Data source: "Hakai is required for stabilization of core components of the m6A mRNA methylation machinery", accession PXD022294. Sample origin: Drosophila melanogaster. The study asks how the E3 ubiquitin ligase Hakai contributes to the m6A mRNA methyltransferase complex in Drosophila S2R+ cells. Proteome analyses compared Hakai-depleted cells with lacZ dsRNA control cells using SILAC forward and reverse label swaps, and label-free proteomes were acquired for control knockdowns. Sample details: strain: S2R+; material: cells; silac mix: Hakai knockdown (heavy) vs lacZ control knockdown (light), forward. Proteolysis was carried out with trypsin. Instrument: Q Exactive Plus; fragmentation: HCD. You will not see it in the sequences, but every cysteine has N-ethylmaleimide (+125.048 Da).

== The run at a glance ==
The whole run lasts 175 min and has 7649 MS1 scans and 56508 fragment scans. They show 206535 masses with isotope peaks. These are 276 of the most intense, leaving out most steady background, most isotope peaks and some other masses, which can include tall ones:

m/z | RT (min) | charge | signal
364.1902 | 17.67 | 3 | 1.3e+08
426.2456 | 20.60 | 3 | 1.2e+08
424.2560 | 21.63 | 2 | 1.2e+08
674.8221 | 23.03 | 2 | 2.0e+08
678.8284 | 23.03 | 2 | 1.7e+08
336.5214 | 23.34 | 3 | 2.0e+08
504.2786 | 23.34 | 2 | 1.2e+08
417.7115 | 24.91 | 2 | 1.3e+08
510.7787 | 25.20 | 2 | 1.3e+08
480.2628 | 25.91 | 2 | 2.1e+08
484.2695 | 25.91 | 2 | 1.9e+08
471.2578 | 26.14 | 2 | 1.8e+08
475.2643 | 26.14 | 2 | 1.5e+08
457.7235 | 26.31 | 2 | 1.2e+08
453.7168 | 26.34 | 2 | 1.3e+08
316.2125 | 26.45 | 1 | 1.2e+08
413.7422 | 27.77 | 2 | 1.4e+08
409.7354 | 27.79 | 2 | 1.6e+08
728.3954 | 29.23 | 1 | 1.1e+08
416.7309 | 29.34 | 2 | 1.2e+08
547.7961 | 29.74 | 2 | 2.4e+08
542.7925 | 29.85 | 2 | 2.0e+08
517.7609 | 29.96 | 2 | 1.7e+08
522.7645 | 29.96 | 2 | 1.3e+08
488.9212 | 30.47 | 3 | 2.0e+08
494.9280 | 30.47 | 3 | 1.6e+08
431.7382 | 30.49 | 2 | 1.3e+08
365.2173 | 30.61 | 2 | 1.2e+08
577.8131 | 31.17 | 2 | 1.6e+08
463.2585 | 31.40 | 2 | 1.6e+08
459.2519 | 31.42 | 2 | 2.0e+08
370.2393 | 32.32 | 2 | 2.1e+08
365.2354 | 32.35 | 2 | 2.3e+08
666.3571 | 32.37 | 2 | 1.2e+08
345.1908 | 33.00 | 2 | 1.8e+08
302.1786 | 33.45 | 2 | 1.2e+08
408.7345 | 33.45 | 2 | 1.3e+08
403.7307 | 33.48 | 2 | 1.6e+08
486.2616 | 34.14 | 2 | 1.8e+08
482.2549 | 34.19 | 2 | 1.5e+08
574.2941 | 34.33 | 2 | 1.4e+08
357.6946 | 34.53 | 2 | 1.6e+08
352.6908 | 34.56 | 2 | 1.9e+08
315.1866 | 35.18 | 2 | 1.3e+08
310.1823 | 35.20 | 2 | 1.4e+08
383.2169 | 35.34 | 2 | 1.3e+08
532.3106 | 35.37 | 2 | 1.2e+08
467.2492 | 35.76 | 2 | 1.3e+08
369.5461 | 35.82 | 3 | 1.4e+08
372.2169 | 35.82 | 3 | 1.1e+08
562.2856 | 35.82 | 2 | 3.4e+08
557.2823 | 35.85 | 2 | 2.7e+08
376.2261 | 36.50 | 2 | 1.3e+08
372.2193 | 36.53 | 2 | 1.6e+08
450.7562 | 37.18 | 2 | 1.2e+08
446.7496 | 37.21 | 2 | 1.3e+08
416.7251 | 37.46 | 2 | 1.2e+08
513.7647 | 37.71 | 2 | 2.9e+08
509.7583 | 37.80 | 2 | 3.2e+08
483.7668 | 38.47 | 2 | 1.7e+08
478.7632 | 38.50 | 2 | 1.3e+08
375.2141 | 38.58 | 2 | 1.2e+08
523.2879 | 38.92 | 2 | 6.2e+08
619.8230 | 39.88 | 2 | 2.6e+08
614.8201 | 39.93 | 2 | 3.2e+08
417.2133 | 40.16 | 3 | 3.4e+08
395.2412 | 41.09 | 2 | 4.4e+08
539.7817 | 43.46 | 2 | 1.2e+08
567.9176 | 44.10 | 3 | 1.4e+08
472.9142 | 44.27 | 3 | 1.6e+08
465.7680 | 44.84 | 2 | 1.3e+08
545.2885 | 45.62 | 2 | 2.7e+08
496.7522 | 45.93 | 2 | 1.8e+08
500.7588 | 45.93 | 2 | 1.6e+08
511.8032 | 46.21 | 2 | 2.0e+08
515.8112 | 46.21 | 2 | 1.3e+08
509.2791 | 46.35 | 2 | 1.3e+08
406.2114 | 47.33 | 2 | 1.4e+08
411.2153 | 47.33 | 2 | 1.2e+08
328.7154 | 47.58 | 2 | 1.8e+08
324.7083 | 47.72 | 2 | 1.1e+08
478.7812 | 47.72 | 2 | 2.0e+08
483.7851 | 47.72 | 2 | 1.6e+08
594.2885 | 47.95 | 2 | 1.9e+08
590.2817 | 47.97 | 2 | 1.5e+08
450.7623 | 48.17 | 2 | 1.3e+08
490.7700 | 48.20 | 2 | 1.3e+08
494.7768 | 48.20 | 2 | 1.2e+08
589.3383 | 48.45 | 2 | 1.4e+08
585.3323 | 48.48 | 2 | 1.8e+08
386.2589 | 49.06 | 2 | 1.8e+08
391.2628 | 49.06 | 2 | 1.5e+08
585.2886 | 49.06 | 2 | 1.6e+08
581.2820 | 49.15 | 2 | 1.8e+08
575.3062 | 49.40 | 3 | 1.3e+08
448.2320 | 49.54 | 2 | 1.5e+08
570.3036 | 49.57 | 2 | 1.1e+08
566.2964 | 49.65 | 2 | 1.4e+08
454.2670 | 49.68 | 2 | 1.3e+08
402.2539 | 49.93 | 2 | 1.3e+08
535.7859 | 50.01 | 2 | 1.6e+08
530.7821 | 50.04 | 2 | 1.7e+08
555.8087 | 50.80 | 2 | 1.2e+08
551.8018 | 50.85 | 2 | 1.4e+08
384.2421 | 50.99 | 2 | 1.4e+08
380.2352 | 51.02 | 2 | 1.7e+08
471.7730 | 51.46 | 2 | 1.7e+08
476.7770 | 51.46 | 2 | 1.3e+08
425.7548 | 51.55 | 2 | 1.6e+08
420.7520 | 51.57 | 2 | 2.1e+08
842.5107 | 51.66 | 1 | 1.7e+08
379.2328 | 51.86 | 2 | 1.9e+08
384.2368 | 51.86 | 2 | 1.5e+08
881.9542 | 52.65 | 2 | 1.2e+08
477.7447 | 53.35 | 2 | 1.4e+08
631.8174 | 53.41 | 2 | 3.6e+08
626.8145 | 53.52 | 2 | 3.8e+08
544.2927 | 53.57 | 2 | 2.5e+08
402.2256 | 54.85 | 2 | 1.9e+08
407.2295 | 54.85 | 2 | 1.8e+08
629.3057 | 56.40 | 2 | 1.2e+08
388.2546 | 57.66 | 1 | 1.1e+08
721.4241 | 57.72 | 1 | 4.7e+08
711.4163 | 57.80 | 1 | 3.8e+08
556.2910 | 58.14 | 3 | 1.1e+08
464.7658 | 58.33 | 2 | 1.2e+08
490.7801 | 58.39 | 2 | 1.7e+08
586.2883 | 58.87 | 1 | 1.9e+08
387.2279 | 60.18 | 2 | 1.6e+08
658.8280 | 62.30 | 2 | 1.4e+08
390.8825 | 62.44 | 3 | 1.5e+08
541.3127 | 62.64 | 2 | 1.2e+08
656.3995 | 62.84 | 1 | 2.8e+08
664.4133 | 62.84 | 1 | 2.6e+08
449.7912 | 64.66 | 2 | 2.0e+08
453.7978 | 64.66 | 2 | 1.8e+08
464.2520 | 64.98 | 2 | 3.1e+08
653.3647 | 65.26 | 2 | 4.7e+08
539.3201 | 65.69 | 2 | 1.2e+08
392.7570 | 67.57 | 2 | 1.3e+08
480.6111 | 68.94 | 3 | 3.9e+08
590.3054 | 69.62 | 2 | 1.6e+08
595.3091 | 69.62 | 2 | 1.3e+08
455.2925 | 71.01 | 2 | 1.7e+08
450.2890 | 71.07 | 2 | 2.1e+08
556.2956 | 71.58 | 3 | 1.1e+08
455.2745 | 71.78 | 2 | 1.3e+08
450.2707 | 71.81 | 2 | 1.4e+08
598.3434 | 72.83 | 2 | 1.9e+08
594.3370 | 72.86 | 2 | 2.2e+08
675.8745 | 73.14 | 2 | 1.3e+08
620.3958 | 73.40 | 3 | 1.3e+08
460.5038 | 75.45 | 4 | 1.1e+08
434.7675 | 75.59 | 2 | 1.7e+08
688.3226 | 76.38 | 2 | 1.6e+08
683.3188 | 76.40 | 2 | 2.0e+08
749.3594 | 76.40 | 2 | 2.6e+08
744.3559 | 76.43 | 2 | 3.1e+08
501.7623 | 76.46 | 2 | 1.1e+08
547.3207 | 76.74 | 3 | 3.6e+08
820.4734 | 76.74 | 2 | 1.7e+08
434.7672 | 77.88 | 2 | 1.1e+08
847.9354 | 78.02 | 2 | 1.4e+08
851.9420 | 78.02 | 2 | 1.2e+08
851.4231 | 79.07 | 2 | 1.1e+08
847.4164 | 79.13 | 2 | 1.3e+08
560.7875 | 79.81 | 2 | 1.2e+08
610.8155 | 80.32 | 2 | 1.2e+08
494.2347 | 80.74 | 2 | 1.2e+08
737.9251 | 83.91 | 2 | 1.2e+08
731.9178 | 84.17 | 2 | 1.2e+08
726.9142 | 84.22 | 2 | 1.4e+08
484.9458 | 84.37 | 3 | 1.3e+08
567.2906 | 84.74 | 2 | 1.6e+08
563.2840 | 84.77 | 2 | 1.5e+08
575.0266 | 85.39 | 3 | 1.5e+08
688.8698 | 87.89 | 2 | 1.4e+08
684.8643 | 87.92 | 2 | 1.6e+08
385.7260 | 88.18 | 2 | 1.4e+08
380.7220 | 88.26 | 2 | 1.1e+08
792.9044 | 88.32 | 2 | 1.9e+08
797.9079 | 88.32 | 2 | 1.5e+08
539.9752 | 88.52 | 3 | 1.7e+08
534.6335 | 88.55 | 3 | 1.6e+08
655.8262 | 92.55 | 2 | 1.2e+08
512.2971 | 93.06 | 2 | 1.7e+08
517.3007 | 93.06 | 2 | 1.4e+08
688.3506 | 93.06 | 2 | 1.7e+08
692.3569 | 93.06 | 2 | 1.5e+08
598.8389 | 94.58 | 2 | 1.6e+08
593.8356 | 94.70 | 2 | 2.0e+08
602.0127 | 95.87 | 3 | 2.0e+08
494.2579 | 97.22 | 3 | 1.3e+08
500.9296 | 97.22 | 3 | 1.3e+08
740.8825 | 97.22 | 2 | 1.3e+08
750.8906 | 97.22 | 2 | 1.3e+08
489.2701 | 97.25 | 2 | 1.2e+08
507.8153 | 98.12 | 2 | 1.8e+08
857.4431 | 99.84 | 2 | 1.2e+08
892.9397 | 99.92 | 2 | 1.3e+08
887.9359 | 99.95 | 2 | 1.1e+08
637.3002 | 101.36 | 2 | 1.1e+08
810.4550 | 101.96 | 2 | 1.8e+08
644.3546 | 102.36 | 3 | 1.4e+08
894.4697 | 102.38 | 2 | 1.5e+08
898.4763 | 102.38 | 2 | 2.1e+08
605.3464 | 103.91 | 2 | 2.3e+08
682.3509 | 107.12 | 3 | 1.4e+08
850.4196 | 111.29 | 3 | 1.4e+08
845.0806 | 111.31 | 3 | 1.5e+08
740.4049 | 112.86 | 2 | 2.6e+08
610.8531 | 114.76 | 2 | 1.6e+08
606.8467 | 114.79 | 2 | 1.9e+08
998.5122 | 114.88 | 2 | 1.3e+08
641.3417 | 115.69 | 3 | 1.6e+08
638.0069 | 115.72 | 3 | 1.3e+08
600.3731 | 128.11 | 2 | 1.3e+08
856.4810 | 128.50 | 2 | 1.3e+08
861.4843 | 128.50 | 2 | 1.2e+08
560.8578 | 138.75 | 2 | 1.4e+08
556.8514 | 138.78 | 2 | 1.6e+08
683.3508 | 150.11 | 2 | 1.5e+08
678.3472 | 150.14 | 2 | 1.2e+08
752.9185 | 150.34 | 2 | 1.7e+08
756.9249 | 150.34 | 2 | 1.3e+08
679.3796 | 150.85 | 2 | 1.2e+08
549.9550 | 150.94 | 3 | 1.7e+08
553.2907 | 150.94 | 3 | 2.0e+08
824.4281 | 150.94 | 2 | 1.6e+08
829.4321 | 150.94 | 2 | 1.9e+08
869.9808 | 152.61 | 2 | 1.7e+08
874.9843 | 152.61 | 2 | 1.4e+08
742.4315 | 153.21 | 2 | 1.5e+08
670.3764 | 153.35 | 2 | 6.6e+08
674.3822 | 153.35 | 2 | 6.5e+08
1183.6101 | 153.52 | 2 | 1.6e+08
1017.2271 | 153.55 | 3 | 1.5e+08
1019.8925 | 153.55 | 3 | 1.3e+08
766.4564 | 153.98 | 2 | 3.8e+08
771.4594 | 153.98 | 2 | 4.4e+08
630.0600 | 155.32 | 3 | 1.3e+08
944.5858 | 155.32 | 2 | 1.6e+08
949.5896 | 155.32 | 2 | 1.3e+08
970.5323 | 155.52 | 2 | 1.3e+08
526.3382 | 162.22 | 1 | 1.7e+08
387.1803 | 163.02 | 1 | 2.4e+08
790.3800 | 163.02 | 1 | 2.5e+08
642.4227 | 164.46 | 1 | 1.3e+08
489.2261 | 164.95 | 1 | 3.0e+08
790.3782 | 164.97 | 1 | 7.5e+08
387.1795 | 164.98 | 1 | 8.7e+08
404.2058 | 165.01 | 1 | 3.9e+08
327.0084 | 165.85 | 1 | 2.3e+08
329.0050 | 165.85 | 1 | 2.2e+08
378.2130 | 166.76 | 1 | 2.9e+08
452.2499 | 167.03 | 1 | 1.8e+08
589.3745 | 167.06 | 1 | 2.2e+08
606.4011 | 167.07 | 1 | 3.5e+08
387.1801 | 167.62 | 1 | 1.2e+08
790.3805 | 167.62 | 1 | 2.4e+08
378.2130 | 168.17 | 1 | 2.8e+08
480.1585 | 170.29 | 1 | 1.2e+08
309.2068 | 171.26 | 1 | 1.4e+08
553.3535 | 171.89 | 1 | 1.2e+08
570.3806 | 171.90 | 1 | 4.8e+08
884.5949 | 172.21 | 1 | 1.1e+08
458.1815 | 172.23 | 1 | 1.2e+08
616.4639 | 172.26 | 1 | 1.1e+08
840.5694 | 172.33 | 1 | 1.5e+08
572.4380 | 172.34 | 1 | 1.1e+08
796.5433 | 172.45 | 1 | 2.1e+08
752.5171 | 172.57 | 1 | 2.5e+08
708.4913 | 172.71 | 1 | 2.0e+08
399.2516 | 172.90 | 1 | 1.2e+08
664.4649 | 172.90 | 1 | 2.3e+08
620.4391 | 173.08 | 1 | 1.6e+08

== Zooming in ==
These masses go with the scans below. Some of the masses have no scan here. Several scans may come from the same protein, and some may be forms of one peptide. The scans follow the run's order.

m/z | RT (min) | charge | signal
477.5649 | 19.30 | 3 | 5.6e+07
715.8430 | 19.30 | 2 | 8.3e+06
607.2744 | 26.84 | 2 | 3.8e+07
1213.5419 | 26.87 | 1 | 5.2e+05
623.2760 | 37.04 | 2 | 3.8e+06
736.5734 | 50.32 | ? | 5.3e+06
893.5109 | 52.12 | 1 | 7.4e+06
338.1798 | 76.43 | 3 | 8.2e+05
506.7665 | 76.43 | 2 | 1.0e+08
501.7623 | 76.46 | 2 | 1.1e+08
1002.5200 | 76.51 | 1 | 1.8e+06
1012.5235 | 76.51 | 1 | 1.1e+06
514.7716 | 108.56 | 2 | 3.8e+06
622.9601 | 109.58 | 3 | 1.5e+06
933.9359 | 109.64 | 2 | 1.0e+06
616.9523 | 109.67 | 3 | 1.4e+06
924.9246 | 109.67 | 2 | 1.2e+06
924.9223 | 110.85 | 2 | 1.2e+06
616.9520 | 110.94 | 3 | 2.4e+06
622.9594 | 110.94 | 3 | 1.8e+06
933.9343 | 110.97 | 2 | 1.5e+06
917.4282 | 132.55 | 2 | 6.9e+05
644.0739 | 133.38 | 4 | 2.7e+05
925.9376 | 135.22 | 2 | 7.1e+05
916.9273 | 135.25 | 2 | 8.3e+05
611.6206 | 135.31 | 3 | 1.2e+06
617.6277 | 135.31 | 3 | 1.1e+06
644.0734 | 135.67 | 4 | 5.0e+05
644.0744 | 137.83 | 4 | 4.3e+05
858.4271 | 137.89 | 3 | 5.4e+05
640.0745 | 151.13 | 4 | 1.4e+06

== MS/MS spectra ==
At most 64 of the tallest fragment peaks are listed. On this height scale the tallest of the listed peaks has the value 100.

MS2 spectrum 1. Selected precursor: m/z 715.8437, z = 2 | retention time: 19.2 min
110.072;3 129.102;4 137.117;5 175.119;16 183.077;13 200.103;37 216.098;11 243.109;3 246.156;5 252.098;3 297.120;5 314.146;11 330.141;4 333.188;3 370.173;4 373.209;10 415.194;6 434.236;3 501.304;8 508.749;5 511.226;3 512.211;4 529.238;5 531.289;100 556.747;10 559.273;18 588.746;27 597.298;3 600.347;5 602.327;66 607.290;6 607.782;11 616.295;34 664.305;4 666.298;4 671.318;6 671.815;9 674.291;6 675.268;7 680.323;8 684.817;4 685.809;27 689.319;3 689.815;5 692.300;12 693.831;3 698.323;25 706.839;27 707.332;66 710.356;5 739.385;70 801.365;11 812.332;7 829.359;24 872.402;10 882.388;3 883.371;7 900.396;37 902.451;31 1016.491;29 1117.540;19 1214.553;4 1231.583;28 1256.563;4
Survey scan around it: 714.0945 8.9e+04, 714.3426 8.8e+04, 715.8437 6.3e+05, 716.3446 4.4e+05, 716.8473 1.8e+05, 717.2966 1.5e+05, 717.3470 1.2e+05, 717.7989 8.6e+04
Fragment assignments:
175.119: y_1
246.156: y_2
333.188: y_3
434.236: y_4
531.289: y_5
602.327: y_6
739.385: y_7
902.451: y_8
1016.491: y_9
508.749: y_9^2
1117.540: y_10
559.273: y_10^2
1231.583: y_11
616.295: y_11^2
680.323: y_12^2
200.103: b_2
314.146: b_3
415.194: b_4
529.238: b_5
692.300: b_6
829.359: b_7
900.396: b_8
1256.563: b_12
1214.553: y_11-NH3
607.290: y_11-H2O^2
607.782: y_11-NH3^2
671.318: y_12-H2O^2
671.815: y_12-NH3^2
183.077: b_2-NH3
297.120: b_3-NH3
511.226: b_5-H2O
512.211: b_5-NH3
674.291: b_6-H2O
675.268: b_6-NH3
812.332: b_7-NH3
882.388: b_8-H2O
883.371: b_8-NH3
664.305: a_6
801.365: a_7
872.402: a_8
706.839: parent-H2O^2
707.332: parent-NH3^2
216.098: int. NT
243.109: int. QN
330.141: int. NTN
110.072: immonium H
Sequences that fit:
  AQNTNYHAPTSAR (confidence 0.99)

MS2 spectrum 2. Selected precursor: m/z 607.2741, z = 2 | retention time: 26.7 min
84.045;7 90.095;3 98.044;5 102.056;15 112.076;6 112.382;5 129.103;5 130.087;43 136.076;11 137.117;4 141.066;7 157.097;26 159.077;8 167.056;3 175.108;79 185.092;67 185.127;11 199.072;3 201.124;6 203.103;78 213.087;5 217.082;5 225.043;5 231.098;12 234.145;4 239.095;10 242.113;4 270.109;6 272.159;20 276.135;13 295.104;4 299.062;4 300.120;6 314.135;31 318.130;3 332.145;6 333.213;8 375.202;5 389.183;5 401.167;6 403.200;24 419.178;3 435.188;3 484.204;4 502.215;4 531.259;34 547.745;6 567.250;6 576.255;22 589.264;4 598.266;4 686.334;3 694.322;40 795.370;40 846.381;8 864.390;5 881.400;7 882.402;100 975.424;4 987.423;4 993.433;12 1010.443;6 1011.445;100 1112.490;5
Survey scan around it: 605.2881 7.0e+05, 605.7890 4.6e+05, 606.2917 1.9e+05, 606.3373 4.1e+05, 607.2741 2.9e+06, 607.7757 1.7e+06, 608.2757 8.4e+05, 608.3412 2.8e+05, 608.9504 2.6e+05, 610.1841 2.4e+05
Fragment assignments:
185.127: y_1
272.159: y_2
403.200: y_3
531.259: y_4
694.322: y_5
795.370: y_6
882.402: y_7
1011.445: y_8
1112.490: y_9
203.103: b_2
332.145: b_3
419.178: b_4
389.183: y_6-H2O^2
864.390: y_7-H2O
993.433: y_8-H2O
547.745: y_9-H2O^2
185.092: b_2-H2O
314.135: b_3-H2O
401.167: b_4-H2O
502.215: b_5-H2O
175.108: a_2
598.266: parent-H2O^2
199.072: int. ES-H2O
213.087: int. TE-H2O
217.082: int. ES
231.098: int. TE
300.120: int. TES-H2O
318.130: int. TES
84.045: immonium E-H2O
102.056: immonium E
136.076: immonium Y
Sequences that fit:
  TTESTYQMSR(+10) (confidence 0.99)

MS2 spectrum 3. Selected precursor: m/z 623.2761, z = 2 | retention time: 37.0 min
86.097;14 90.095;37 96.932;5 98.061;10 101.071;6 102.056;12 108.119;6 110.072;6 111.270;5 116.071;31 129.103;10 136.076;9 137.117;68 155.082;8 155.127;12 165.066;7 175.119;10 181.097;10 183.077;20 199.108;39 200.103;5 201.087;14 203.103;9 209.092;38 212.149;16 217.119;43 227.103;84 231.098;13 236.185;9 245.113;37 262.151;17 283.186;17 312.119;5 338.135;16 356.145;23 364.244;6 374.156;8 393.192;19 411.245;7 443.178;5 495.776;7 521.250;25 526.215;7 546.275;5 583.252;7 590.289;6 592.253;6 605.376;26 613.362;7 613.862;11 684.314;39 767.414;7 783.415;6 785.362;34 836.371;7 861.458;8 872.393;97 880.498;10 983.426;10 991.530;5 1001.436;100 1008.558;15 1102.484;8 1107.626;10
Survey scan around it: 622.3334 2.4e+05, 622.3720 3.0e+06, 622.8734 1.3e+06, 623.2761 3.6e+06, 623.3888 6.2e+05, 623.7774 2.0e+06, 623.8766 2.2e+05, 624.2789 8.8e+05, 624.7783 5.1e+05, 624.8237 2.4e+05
Fragment assignments:
175.119: y_1
262.151: y_2
393.192: y_3
521.250: y_4
684.314: y_5
785.362: y_6
872.393: y_7
1001.436: y_8
1102.484: y_9
245.113: b_2
374.156: b_3
983.426: y_8-H2O
227.103: b_2-H2O
356.145: b_3-H2O
443.178: b_4-H2O
116.071: a_1
217.119: a_2
203.103: int. TE-CO
231.098: int. TE
101.071: immonium Q
102.056: immonium E
136.076: immonium Y
Sequences that fit:
  (ac)-TTESTYQMSR (confidence 0.85)
  something else (confidence 0.15)

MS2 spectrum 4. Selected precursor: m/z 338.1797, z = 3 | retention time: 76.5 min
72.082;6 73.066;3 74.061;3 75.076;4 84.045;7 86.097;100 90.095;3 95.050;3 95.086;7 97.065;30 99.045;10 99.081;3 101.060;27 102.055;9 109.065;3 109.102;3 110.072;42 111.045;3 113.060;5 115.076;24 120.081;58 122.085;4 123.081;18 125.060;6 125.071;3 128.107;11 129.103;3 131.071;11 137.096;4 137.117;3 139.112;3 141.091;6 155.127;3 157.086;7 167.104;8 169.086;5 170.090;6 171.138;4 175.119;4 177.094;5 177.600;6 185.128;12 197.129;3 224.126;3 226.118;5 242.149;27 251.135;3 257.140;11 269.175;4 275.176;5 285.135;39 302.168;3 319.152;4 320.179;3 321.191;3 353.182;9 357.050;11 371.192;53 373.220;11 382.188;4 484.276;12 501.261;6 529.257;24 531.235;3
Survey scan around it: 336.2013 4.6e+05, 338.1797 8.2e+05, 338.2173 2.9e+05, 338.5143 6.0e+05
Fragment assignments:
185.128: y_1
242.149: y_2
371.192: y_3
484.276: y_4
285.135: b_2
382.188: b_3
529.257: b_4
353.182: y_3-H2O
177.094: y_3-H2O^2
257.140: a_2
501.261: a_4
84.045: immonium E-H2O
86.097: immonium L/I
102.055: immonium E
110.072: immonium H
120.081: immonium F
Sequences that fit:
  HFPFLEGR(+10) (confidence 0.99)

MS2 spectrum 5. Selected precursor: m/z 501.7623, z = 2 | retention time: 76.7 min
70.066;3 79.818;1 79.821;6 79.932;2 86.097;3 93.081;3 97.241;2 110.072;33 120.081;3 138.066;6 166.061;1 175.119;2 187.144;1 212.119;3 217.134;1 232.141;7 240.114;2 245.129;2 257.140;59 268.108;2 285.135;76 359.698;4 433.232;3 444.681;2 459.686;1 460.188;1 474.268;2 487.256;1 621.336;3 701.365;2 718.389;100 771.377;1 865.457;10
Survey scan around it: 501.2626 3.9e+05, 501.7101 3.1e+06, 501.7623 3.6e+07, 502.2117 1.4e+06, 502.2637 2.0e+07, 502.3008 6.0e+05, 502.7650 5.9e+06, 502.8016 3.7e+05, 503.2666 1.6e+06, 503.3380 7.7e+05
Against scan 4, the neutral mass is about 10.01 Da lighter. The peaks in common include that scan's b_2. Shifted by that mass: scan 4's y_1 to 175.119, y_2 to 232.141, y_4 to 474.268.
Fragment assignments:
175.119: y_1
232.141: y_2
474.268: y_4
621.336: y_5
718.389: y_6
359.698: y_6^2
865.457: y_7
433.232: y_7^2
285.135: b_2
771.377: b_6
701.365: y_6-NH3
257.140: a_2
217.134: int. FP-CO
245.129: int. FP
487.256: int. PFLE
70.066: immonium P
86.097: immonium L/I
110.072: immonium H
120.081: immonium F
Sequences that fit:
  HFPFLEGR (confidence 0.99)

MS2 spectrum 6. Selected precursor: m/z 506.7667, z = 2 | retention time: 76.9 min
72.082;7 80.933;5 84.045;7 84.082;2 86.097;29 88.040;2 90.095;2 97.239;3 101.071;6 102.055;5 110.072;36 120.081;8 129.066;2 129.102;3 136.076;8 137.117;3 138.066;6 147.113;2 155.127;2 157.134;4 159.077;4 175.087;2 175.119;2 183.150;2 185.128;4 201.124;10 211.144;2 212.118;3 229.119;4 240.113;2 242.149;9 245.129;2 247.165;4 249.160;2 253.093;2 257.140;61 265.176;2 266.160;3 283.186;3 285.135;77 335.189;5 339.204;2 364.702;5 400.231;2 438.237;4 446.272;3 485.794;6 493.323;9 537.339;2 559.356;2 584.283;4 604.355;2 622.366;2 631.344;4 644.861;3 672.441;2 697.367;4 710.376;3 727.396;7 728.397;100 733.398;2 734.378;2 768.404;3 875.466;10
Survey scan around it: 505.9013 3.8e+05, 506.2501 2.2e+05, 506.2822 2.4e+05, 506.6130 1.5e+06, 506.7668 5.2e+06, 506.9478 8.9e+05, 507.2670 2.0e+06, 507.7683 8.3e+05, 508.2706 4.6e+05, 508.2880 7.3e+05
The same neutral mass as scan 4, in a different charge state and at about the same time. Shared peaks include that scan's b_2, y_1 and y_2.
Fragment assignments:
185.128: y_1
242.149: y_2
631.344: y_5
728.397: y_6
364.702: y_6^2
875.466: y_7
438.237: y_7^2
285.135: b_2
257.140: a_2
245.129: int. FP
84.045: immonium E-H2O
86.097: immonium L/I
102.055: immonium E
110.072: immonium H
120.081: immonium F
Sequences that fit:
  HFPFLEGR(+10) (confidence 0.95)

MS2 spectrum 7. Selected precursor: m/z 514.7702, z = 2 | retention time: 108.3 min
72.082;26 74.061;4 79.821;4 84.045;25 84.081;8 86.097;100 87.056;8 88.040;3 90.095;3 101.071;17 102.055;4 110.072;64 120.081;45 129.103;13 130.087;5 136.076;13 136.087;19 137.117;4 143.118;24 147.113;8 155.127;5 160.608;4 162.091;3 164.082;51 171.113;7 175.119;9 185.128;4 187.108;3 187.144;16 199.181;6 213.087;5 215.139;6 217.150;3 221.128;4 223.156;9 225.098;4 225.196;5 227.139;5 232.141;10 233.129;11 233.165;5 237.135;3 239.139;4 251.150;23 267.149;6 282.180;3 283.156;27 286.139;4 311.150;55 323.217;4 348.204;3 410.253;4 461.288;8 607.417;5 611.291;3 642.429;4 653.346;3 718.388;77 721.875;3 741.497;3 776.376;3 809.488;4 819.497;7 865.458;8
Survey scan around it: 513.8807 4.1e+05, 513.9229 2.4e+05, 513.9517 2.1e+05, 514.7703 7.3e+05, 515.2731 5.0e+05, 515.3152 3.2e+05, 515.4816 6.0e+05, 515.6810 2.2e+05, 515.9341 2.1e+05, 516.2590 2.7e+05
Compared with scan 5, the neutral mass is about 26.02 Da heavier. The peaks in common include that scan's y_1, y_2, y_6 and y_7. Shifted by that mass: scan 5's b_2 to 311.150.
Fragment assignments:
175.119: y_1
232.141: y_2
718.388: y_6
865.458: y_7
164.082: b_1
311.150: b_2
136.087: a_1
283.156: a_2
84.045: immonium E-H2O
86.097: immonium L/I
102.055: immonium E
110.072: immonium H
120.081: immonium F
Sequences that fit:
  (+26)-HFPFLEGR (confidence 0.75)
  something else (confidence 0.25)

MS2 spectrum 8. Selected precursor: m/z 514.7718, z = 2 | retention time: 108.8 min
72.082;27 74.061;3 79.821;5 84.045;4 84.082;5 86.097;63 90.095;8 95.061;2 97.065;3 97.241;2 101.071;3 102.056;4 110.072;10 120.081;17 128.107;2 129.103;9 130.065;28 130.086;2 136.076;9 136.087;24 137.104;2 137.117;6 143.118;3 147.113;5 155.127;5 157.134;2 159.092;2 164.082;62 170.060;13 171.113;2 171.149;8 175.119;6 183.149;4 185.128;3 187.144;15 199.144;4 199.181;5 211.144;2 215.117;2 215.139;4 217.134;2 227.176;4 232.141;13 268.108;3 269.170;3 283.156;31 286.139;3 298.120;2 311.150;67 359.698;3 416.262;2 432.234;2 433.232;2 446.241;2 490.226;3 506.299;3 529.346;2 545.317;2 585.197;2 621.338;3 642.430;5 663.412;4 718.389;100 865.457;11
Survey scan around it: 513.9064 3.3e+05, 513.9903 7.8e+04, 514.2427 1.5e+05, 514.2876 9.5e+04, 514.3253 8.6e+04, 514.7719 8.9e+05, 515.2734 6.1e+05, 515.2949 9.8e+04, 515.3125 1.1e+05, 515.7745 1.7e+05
Against scan 5, the neutral mass is about 26.02 Da heavier. Recurring here: that scan's y_1, y_2, y_5, y_6, y_6^2, y_7 and y_7^2. Moved by the same mass: scan 5's b_2 to 311.150.
Fragment assignments:
175.119: y_1
232.141: y_2
621.338: y_5
718.389: y_6
359.698: y_6^2
865.457: y_7
433.232: y_7^2
164.082: b_1
311.150: b_2
136.087: a_1
283.156: a_2
84.045: immonium E-H2O
86.097: immonium L/I
102.056: immonium E
110.072: immonium H
120.081: immonium F
Sequences that fit:
  (+26)-HFPFLEGR (confidence 0.85)
  something else (confidence 0.15)

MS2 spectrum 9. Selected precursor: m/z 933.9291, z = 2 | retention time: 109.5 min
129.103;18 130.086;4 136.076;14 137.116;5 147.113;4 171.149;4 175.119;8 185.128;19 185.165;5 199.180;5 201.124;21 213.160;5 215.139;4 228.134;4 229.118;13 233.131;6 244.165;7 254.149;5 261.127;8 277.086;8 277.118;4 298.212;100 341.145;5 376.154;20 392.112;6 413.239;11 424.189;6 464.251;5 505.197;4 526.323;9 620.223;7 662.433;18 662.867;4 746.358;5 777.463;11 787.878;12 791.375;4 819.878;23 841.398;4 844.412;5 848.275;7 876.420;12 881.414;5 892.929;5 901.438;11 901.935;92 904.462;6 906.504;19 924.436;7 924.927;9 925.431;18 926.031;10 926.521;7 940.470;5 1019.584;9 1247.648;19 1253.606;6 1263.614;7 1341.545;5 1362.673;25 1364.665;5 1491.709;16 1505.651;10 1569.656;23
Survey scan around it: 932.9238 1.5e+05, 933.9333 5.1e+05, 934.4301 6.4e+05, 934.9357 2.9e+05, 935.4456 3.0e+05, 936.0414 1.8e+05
Fragment assignments:
185.128: y_1
298.212: y_2
413.239: y_3
526.323: y_4
662.433: y_5
777.463: y_6
906.504: y_7
1019.584: y_8
1247.648: y_9
1362.673: y_10
1491.709: y_11
746.358: y_11^2
819.878: y_12^2
876.420: y_13^2
229.118: b_2
376.154: b_3
505.197: b_4
620.223: b_5
848.275: b_6
1341.545: b_10
1569.656: b_12
787.878: y_12-CH4SO^2
1505.651: b_12-CH4SO
201.124: a_2
901.935: parent-CH4SO^2
924.927: parent-H2O^2
233.131: int. IM(ox)-CO
261.127: int. IM(ox)
277.086: int. M(ox)E
392.112: int. M(ox)ED
925.431: parent-H2O^2 M+1
Sequences that fit:
  DIM(ox)EDCIEDK(+8)LDLR(+10) (confidence 0.90)

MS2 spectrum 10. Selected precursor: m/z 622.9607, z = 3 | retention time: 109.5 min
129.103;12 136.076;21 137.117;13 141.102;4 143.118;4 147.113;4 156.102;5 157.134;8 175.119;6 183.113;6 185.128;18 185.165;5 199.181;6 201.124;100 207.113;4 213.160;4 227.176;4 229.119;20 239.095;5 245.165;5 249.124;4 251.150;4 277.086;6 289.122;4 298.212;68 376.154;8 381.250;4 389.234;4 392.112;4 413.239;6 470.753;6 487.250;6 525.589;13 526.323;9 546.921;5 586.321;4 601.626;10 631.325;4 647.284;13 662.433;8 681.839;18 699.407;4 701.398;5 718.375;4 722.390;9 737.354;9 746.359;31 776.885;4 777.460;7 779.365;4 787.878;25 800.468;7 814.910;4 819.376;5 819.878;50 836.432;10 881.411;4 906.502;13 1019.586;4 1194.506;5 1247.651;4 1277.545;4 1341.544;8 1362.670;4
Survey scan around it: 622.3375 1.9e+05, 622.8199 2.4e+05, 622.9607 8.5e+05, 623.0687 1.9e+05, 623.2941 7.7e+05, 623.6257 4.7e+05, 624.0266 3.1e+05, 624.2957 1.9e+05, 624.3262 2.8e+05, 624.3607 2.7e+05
Same neutral mass as scan 9, at another charge and at about the same time. Recurring here: scan 9's y_5, y_6, y_7, y_8, y_9, y_10, y_11^2 and y_12^2.
Fragment assignments:
185.128: y_1
298.212: y_2
413.239: y_3
526.323: y_4
662.433: y_5
777.460: y_6
389.234: y_6^2
906.502: y_7
1019.586: y_8
1247.651: y_9
1362.670: y_10
681.839: y_10^2
746.359: y_11^2
819.878: y_12^2
546.921: y_12^3
229.119: b_2
376.154: b_3
1341.544: b_10
737.354: y_11-H2O^2
787.878: y_12-CH4SO^2
1277.545: b_10-CH4SO
201.124: a_2
601.626: parent-CH4SO^3
277.086: int. M(ox)E
392.112: int. M(ox)ED
Sequences that fit:
  DIM(ox)EDCIEDK(+8)LDLR(+10) (confidence 0.99)

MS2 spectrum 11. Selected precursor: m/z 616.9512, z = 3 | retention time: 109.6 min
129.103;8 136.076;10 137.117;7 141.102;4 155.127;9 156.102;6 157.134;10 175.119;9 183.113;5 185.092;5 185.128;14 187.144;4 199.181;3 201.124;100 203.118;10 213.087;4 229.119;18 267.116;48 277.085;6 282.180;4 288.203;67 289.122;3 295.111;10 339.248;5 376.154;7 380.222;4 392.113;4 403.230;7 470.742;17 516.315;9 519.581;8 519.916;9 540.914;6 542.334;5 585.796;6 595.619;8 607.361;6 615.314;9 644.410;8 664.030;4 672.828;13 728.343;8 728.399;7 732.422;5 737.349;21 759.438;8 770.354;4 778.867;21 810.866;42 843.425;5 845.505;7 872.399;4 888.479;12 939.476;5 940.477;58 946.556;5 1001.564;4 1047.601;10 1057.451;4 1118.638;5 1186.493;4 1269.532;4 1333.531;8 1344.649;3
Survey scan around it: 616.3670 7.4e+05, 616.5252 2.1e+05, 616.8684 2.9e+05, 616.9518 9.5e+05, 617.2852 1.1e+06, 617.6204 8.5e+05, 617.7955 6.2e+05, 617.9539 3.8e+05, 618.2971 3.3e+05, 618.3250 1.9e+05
Relative to scan 9, this peptide measures about 18.01 Da lighter. Shared peaks include that scan's b_2 and b_3. Moved by the same mass: scan 9's y_5 to 644.410, y_6 to 759.438, y_7 to 888.479, y_8 to 1001.564, y_10 to 1344.649.
Fragment assignments:
175.119: y_1
288.203: y_2
403.230: y_3
516.315: y_4
644.410: y_5
759.438: y_6
380.222: y_6^2
888.479: y_7
1001.564: y_8
615.314: y_9^2
1344.649: y_10
672.828: y_10^2
737.349: y_11^2
810.866: y_12^2
540.914: y_12^3
229.119: b_2
376.154: b_3
1333.531: b_10
728.343: y_11-H2O^2
778.867: y_12-CH4SO^2
1269.532: b_10-CH4SO
201.124: a_2
595.619: parent-CH4SO^3
277.085: int. M(ox)E
392.113: int. M(ox)ED
Sequences that fit:
  DIM(ox)EDCIEDKLDLR (confidence 0.99)

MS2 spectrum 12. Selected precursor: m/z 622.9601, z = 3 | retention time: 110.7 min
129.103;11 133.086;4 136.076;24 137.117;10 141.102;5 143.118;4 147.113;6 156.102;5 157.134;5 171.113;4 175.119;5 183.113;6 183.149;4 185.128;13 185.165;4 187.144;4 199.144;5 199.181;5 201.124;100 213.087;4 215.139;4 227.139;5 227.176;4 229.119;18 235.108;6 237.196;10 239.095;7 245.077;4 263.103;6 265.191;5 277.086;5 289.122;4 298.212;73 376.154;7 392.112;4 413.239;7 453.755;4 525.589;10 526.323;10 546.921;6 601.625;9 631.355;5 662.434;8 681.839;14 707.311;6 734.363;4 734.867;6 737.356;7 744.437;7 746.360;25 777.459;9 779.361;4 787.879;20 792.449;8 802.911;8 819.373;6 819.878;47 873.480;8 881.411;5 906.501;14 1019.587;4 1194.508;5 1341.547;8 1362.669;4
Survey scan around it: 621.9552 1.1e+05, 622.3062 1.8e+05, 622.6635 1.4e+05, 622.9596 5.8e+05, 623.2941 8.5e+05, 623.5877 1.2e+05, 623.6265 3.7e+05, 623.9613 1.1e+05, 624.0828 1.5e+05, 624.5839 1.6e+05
The same precursor as scan 10. Recurring here: scan 10's y_6, y_7, y_8, y_10, y_10^2, y_11^2, y_12^2 and y_12^3.
Fragment assignments:
185.128: y_1
298.212: y_2
413.239: y_3
526.323: y_4
662.434: y_5
777.459: y_6
906.501: y_7
453.755: y_7^2
1019.587: y_8
1362.669: y_10
681.839: y_10^2
746.360: y_11^2
819.878: y_12^2
546.921: y_12^3
229.119: b_2
376.154: b_3
1341.547: b_10
737.356: y_11-H2O^2
787.879: y_12-CH4SO^2
201.124: a_2
601.625: parent-CH4SO^3
245.077: int. ED
277.086: int. M(ox)E
392.112: int. M(ox)ED
Sequences that fit:
  DIM(ox)EDCIEDK(+8)LDLR(+10) (confidence 0.99)

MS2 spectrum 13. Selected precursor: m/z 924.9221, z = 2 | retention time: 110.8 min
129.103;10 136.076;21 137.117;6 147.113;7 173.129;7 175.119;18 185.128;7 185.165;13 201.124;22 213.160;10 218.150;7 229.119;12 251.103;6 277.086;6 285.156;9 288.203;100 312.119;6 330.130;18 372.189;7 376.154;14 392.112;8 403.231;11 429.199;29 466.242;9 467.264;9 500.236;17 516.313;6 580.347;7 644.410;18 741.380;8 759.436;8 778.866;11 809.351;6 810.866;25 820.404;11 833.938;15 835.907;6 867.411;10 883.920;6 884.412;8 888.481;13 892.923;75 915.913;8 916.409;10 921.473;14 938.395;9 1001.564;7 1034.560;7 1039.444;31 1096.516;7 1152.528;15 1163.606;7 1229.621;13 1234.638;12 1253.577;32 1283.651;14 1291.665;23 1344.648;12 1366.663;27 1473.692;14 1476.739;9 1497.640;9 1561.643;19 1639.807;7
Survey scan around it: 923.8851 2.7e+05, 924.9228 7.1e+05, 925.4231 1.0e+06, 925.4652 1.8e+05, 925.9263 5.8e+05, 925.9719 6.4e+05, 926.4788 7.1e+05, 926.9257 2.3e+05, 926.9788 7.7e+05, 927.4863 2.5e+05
Same neutral mass as scan 11, at another charge. Recurring here: that scan's y_3, y_4, y_5, y_6, y_7, y_8, y_10 and y_12^2.
Fragment assignments:
175.119: y_1
288.203: y_2
403.231: y_3
516.313: y_4
644.410: y_5
759.436: y_6
888.481: y_7
1001.564: y_8
1229.621: y_9
1344.648: y_10
1473.692: y_11
810.866: y_12^2
867.411: y_13^2
229.119: b_2
376.154: b_3
1561.643: b_12
778.866: y_12-CH4SO^2
1497.640: b_12-CH4SO
201.124: a_2
892.923: parent-CH4SO^2
915.913: parent-H2O^2
916.409: parent-NH3^2
392.112: int. M(ox)ED
Sequences that fit:
  DIM(ox)EDCIEDKLDLR (confidence 0.99)

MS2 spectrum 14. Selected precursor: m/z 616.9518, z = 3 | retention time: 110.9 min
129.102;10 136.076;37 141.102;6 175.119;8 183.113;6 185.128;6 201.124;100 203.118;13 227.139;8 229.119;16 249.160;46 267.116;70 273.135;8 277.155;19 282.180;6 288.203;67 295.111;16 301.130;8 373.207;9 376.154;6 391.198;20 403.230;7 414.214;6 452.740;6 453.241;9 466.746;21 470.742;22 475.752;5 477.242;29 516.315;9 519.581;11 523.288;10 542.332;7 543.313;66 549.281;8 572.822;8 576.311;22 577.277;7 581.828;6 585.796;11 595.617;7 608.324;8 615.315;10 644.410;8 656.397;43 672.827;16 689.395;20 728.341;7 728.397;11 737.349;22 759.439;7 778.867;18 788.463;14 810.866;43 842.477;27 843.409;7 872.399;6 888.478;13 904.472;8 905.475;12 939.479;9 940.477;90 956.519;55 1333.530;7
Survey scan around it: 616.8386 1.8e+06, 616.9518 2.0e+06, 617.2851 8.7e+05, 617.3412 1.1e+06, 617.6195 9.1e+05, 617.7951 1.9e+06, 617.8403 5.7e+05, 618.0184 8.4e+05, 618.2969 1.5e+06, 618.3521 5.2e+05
Same precursor as scan 11. Recurring here: that scan's y_4, y_5, y_6, y_7, y_9^2, y_10^2, y_11^2 and y_12^2.
Fragment assignments:
175.119: y_1
288.203: y_2
403.230: y_3
516.315: y_4
644.410: y_5
759.439: y_6
888.478: y_7
615.315: y_9^2
672.827: y_10^2
737.349: y_11^2
810.866: y_12^2
229.119: b_2
376.154: b_3
1333.530: b_10
728.341: y_11-H2O^2
778.867: y_12-CH4SO^2
201.124: a_2
595.617: parent-CH4SO^3
Sequences that fit:
  DIM(ox)EDCIEDKLDLR (confidence 0.99)

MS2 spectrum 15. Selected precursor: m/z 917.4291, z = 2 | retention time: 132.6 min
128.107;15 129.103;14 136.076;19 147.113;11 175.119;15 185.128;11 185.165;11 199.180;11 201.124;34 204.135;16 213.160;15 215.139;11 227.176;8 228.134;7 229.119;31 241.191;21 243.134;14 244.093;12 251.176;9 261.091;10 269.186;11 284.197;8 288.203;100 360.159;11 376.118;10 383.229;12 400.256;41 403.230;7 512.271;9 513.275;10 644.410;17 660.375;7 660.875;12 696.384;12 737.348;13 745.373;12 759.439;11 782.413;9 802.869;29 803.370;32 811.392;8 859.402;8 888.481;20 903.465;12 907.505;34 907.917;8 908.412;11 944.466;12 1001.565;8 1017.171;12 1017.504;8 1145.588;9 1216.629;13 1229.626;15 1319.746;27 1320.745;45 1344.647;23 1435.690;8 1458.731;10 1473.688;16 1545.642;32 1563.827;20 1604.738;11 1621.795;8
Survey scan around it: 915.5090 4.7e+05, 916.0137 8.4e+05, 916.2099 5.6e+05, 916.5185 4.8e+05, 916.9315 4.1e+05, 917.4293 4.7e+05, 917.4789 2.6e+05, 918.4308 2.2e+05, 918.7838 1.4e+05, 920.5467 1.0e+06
Fragment assignments:
175.119: y_1
288.203: y_2
403.230: y_3
644.410: y_5
759.439: y_6
888.481: y_7
1001.565: y_8
1229.626: y_9
1344.647: y_10
1473.688: y_11
737.348: y_11^2
1604.738: y_12
802.869: y_12^2
229.119: b_2
360.159: b_3
1545.642: b_12
201.124: a_2
907.917: parent-H2O^2
908.412: parent-NH3^2
215.139: int. IE-CO
243.134: int. IE
261.091: int. ME
376.118: int. MED
803.370: y_12^2 M+1
Sequences that fit:
  DIMEDCIEDKLDLR picked at isotope +1 (confidence 0.99)

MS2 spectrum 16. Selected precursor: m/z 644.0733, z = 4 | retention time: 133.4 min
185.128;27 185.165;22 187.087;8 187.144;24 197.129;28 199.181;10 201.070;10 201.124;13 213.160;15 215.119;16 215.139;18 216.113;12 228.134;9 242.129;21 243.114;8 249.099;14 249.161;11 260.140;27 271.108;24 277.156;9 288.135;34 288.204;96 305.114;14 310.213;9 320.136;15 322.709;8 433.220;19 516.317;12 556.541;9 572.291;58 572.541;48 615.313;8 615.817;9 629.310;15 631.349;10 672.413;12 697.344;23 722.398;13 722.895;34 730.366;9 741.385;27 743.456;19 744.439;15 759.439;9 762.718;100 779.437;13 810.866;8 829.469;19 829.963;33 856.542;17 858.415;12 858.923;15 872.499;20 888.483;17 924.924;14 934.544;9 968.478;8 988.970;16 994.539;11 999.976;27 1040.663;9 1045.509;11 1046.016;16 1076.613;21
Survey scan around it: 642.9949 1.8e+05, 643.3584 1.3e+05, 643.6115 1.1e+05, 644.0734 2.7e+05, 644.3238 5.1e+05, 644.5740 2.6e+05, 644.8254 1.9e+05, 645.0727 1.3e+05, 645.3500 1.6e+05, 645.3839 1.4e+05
Compared with scan 14, the neutral mass is about 724.43 Da heavier. Recurring here: scan 14's y_2, y_4, y_6, y_7 and y_12^2.
Fragment assignments:
288.204: y_2
516.317: y_4
322.709: y_5^2
759.439: y_6
888.483: y_7
810.866: y_12^2
924.924: y_14^2
988.970: y_15^2
1045.509: y_16^2
697.344: y_16^3
730.366: y_17^3
762.718: y_18^3
572.291: y_18^4
288.135: b_2
615.313: b_10^2
260.140: a_2
310.213: int. PVI
572.541: y_18^4 M+1
615.817: b_10^2 M+1
1046.016: y_16^2 M+1
Sequences that fit:
  WTPVIKDIM(ox)EDCIEDKLDLR (confidence 0.99)

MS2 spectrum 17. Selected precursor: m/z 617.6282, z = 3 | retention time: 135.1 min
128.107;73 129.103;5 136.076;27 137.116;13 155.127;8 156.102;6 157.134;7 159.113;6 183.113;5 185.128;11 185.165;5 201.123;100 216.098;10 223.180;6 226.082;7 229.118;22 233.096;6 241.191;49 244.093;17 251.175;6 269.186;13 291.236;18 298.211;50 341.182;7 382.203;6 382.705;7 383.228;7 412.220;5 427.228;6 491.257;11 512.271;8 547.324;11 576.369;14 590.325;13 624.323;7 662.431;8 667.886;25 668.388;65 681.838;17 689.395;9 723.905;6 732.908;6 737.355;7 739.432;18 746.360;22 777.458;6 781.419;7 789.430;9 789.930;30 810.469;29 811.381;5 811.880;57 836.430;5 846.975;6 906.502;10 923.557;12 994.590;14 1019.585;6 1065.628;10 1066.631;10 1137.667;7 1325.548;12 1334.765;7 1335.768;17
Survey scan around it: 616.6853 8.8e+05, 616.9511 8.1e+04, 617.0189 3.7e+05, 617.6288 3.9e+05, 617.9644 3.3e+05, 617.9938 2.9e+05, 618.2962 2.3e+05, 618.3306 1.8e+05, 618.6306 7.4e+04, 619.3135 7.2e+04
Against scan 9, the neutral mass is about 15.98 Da lighter. Shared peaks include scan 9's b_2, y_1, y_2, y_5, y_6, y_7, y_8 and y_11^2. Moved by the same mass, divided by the ion's charge: that scan's b_10 to 1325.548, y_12^2 to 811.880.
Fragment assignments:
185.128: y_1
298.211: y_2
662.431: y_5
777.458: y_6
906.502: y_7
1019.585: y_8
624.323: y_9^2
681.838: y_10^2
746.360: y_11^2
811.880: y_12^2
229.118: b_2
1325.548: b_10
737.355: y_11-H2O^2
201.123: a_2
Sequences that fit:
  DIMEDCIEDK(+8)LDLR(+10) (confidence 0.99)

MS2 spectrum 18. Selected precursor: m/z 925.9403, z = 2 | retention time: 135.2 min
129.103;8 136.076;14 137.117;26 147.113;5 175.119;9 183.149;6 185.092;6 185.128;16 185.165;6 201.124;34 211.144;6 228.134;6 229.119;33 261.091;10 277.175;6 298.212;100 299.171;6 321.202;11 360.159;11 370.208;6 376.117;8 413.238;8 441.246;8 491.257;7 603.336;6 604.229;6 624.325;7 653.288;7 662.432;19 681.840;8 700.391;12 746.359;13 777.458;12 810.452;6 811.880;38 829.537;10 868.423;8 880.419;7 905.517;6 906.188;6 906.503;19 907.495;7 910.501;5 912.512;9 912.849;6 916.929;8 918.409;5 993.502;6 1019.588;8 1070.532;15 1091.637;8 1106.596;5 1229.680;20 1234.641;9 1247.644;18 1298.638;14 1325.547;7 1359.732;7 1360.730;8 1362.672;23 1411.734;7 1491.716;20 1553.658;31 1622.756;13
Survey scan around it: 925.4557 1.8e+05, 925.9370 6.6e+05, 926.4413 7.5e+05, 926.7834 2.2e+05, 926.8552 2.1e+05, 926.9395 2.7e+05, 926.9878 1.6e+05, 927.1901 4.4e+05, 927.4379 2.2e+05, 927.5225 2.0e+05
The same neutral mass as scan 17, in a different charge state and at about the same time. The peaks in common include scan 17's y_5, y_6, y_7, y_8, y_9^2, y_10^2, y_11^2 and y_12^2.
Fragment assignments:
185.128: y_1
298.212: y_2
413.238: y_3
662.432: y_5
777.458: y_6
906.503: y_7
1019.588: y_8
1247.644: y_9
624.325: y_9^2
1362.672: y_10
681.840: y_10^2
1491.716: y_11
746.359: y_11^2
1622.756: y_12
811.880: y_12^2
868.423: y_13^2
229.119: b_2
360.159: b_3
604.229: b_5
1325.547: b_10
1553.658: b_12
201.124: a_2
916.929: parent-H2O^2
261.091: int. ME
376.117: int. MED
Sequences that fit:
  DIMEDCIEDK(+8)LDLR(+10) (confidence 0.99)

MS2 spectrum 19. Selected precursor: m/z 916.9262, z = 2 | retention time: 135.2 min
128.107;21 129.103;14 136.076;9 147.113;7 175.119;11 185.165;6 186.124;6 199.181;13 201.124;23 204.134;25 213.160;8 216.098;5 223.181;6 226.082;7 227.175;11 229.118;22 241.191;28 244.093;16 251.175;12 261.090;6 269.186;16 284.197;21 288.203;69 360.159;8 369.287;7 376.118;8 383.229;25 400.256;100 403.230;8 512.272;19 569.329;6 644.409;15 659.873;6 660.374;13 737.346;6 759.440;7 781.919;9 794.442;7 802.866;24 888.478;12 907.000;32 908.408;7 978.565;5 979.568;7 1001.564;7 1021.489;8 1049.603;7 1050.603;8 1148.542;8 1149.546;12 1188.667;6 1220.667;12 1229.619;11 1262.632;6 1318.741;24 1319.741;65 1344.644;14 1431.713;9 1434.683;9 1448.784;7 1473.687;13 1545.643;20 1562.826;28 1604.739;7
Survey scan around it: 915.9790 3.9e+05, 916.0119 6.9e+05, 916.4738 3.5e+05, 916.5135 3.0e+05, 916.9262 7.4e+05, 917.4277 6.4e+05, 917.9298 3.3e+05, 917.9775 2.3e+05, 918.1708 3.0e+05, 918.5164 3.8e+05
Compared with scan 13, the neutral mass is about 15.99 Da lighter. The peaks in common include scan 13's y_3, y_5, y_6, y_7, y_8, y_9, y_10 and y_11. Moved by the same mass, divided by the ion's charge: scan 13's b_3 to 360.159, b_12 to 1545.643, y_12^2 to 802.866.
Fragment assignments:
175.119: y_1
288.203: y_2
403.230: y_3
644.409: y_5
759.440: y_6
888.478: y_7
1001.564: y_8
1229.619: y_9
1344.644: y_10
1473.687: y_11
737.346: y_11^2
1604.739: y_12
802.866: y_12^2
229.118: b_2
360.159: b_3
1545.643: b_12
201.124: a_2
908.408: parent-NH3^2
376.118: int. MED
Sequences that fit:
  DIMEDCIEDKLDLR (confidence 0.99)

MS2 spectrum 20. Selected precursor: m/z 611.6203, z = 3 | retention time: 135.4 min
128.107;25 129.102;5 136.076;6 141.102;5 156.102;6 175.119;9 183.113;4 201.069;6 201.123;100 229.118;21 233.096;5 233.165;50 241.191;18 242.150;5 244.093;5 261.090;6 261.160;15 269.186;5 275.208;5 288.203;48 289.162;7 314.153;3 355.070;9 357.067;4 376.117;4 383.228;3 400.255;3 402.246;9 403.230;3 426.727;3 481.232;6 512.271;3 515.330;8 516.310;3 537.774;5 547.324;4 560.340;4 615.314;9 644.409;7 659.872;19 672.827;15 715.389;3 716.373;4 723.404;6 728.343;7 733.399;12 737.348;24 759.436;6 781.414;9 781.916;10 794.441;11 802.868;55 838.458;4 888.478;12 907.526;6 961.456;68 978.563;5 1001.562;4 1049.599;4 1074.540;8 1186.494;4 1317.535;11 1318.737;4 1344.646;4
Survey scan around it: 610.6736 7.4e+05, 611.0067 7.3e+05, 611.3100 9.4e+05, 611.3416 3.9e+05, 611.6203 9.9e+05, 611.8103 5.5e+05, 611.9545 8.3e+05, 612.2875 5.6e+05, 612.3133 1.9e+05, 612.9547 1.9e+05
The same neutral mass as scan 19, in a different charge state and at about the same time. The peaks in common include scan 19's y_3, y_5, y_6, y_7, y_8, y_10, y_11^2 and y_12^2.
Fragment assignments:
175.119: y_1
288.203: y_2
403.230: y_3
516.310: y_4
644.409: y_5
759.436: y_6
888.478: y_7
1001.562: y_8
615.314: y_9^2
1344.646: y_10
672.827: y_10^2
737.348: y_11^2
802.868: y_12^2
229.118: b_2
1317.535: b_10
728.343: y_11-H2O^2
201.123: a_2
233.096: int. ME-CO
261.090: int. ME
376.117: int. MED
Sequences that fit:
  DIMEDCIEDKLDLR (confidence 0.99)

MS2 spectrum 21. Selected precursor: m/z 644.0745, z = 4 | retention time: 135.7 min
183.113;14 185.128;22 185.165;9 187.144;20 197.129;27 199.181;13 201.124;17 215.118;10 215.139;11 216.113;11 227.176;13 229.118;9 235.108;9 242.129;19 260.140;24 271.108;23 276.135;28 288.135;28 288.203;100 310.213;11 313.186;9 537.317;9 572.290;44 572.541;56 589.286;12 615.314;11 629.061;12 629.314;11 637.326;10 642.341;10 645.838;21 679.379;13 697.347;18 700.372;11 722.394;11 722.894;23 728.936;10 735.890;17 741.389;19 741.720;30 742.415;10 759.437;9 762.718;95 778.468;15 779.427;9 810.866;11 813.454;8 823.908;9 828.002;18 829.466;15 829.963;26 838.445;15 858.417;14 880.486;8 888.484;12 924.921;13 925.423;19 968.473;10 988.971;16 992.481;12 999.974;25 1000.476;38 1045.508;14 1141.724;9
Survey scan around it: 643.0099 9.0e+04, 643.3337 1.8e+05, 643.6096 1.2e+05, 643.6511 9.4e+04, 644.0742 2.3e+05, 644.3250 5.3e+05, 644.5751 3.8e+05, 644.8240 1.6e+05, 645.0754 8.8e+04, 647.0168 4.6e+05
The same precursor as scan 16, but 2 min later. Recurring here: scan 16's y_7, y_12^2, y_14^2, y_15^2, y_16^2, y_16^3, y_18^3 and y_18^4.
Fragment assignments:
288.203: y_2
759.437: y_6
888.484: y_7
810.866: y_12^2
924.921: y_14^2
988.971: y_15^2
1045.508: y_16^2
697.347: y_16^3
762.718: y_18^3
572.290: y_18^4
288.135: b_2
615.314: b_10^2
742.415: y_6-NH3
260.140: a_2
310.213: int. PVI
572.541: y_18^4 M+1
925.423: y_14^2 M+1
Sequences that fit:
  WTPVIKDIM(ox)EDCIEDKLDLR (confidence 0.90)

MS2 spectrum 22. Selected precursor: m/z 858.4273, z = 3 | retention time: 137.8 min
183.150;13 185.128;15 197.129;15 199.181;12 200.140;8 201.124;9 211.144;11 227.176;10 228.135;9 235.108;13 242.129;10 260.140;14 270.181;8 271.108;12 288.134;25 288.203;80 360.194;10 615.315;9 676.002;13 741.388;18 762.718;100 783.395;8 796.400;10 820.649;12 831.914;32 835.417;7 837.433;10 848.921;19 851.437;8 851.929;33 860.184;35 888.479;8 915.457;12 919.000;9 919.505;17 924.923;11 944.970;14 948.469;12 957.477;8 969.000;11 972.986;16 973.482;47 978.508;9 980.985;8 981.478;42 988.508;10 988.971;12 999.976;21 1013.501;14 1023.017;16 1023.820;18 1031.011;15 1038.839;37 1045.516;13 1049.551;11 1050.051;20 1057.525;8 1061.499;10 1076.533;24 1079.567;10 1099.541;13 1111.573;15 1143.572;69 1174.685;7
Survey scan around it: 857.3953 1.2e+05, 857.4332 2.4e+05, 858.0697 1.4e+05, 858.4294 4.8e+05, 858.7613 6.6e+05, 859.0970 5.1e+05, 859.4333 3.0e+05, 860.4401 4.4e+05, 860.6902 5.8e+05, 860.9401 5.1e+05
Same neutral mass as scan 16, at another charge, but 4 min later. Shared peaks include that scan's b_2, b_10^2, y_2, y_7, y_14^2, y_15^2, y_16^2 and y_18^3.
Fragment assignments:
288.203: y_2
888.479: y_7
924.923: y_14^2
988.971: y_15^2
1045.516: y_16^2
1143.572: y_18^2
762.718: y_18^3
796.400: y_19^3
288.134: b_2
615.315: b_10^2
1111.573: y_18-CH4SO^2
260.140: a_2
Sequences that fit:
  WTPVIKDIM(ox)EDCIEDKLDLR (confidence 0.90)

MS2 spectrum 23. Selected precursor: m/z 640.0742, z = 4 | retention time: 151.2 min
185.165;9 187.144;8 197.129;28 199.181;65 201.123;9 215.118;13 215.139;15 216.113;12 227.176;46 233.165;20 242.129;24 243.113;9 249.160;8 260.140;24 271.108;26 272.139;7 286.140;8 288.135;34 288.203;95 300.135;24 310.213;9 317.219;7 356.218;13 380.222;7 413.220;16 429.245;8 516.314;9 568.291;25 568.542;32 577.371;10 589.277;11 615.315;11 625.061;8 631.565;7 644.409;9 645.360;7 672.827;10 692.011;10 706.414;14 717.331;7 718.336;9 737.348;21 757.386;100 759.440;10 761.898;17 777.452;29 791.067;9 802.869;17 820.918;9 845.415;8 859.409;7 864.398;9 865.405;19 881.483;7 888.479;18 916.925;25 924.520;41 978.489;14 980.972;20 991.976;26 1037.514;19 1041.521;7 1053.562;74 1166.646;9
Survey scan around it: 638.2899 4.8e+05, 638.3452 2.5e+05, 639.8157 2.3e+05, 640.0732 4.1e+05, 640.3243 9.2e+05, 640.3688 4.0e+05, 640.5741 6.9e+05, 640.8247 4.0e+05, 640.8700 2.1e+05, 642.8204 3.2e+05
Against scan 22, the neutral mass is about 15.99 Da lighter. Recurring here: that scan's b_2, y_2 and y_7. Shifted by that mass, divided by the ion's charge: that scan's y_14^2 to 916.925, y_15^2 to 980.972, y_16^2 to 1037.514, y_18^3 to 757.386, y_19^3 to 791.067.
Fragment assignments:
288.203: y_2
516.314: y_4
644.409: y_5
759.440: y_6
380.222: y_6^2
888.479: y_7
615.315: y_9^2
672.827: y_10^2
737.348: y_11^2
802.869: y_12^2
859.409: y_13^2
916.925: y_14^2
980.972: y_15^2
1037.514: y_16^2
692.011: y_16^3
757.386: y_18^3
568.291: y_18^4
791.067: y_19^3
288.135: b_2
260.140: a_2
310.213: int. PVI
568.542: y_18^4 M+1
Sequences that fit:
  WTPVIKDIMEDCIEDKLDLR (confidence 0.99)

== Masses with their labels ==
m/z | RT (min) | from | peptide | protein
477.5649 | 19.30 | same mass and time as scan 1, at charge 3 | AQNTNYHAPTSAR | Rop
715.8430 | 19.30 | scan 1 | AQNTNYHAPTSAR | Rop
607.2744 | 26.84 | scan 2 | TTESTYQMSR(+10) | Rop
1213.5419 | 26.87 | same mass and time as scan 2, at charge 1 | TTESTYQMSR(+10) | Rop
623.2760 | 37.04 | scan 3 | (ac)-TTESTYQMSR | Rop
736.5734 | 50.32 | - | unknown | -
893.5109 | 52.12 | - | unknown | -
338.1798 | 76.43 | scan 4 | HFPFLEGR(+10) | Rop
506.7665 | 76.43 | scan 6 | HFPFLEGR(+10) | Rop
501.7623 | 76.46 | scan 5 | HFPFLEGR | Rop
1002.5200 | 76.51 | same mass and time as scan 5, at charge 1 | HFPFLEGR | Rop
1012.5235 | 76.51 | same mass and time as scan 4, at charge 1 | HFPFLEGR(+10) | Rop
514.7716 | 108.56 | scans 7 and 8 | (+26)-HFPFLEGR | Rop
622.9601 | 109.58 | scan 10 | DIM(ox)EDCIEDK(+8)LDLR(+10) | Rop
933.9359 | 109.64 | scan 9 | DIM(ox)EDCIEDK(+8)LDLR(+10) | Rop
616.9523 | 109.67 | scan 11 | DIM(ox)EDCIEDKLDLR | Rop
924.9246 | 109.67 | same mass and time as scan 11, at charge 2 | DIM(ox)EDCIEDKLDLR | Rop
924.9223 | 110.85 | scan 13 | DIM(ox)EDCIEDKLDLR | Rop
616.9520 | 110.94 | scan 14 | DIM(ox)EDCIEDKLDLR | Rop
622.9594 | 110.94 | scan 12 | DIM(ox)EDCIEDK(+8)LDLR(+10) | Rop
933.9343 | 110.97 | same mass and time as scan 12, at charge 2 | DIM(ox)EDCIEDK(+8)LDLR(+10) | Rop
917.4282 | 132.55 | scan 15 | DIMEDCIEDKLDLR picked at isotope +1 | Rop
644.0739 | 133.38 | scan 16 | WTPVIKDIM(ox)EDCIEDKLDLR | Rop
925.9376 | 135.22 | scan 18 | DIMEDCIEDK(+8)LDLR(+10) | Rop
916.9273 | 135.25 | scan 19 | DIMEDCIEDKLDLR | Rop
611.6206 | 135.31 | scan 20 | DIMEDCIEDKLDLR | Rop
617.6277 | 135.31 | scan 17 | DIMEDCIEDK(+8)LDLR(+10) | Rop
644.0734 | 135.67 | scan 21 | WTPVIKDIM(ox)EDCIEDKLDLR | Rop
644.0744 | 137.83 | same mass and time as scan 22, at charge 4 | WTPVIKDIM(ox)EDCIEDKLDLR | Rop
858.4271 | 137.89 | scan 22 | WTPVIKDIM(ox)EDCIEDKLDLR | Rop
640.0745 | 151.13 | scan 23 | WTPVIKDIMEDCIEDKLDLR | Rop

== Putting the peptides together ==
- Scans 1, 2, 3, 4, 5, 6, 8, 9, 10, 11, 12, 13, 14, 15, 16, 17, 18, 19, 20, 21, 22 and 23: 5 peptides of Protein ROP (Rop, Q07327). These scans cover residues 476-526 of its 597 residues. Scan 7 may belong here too.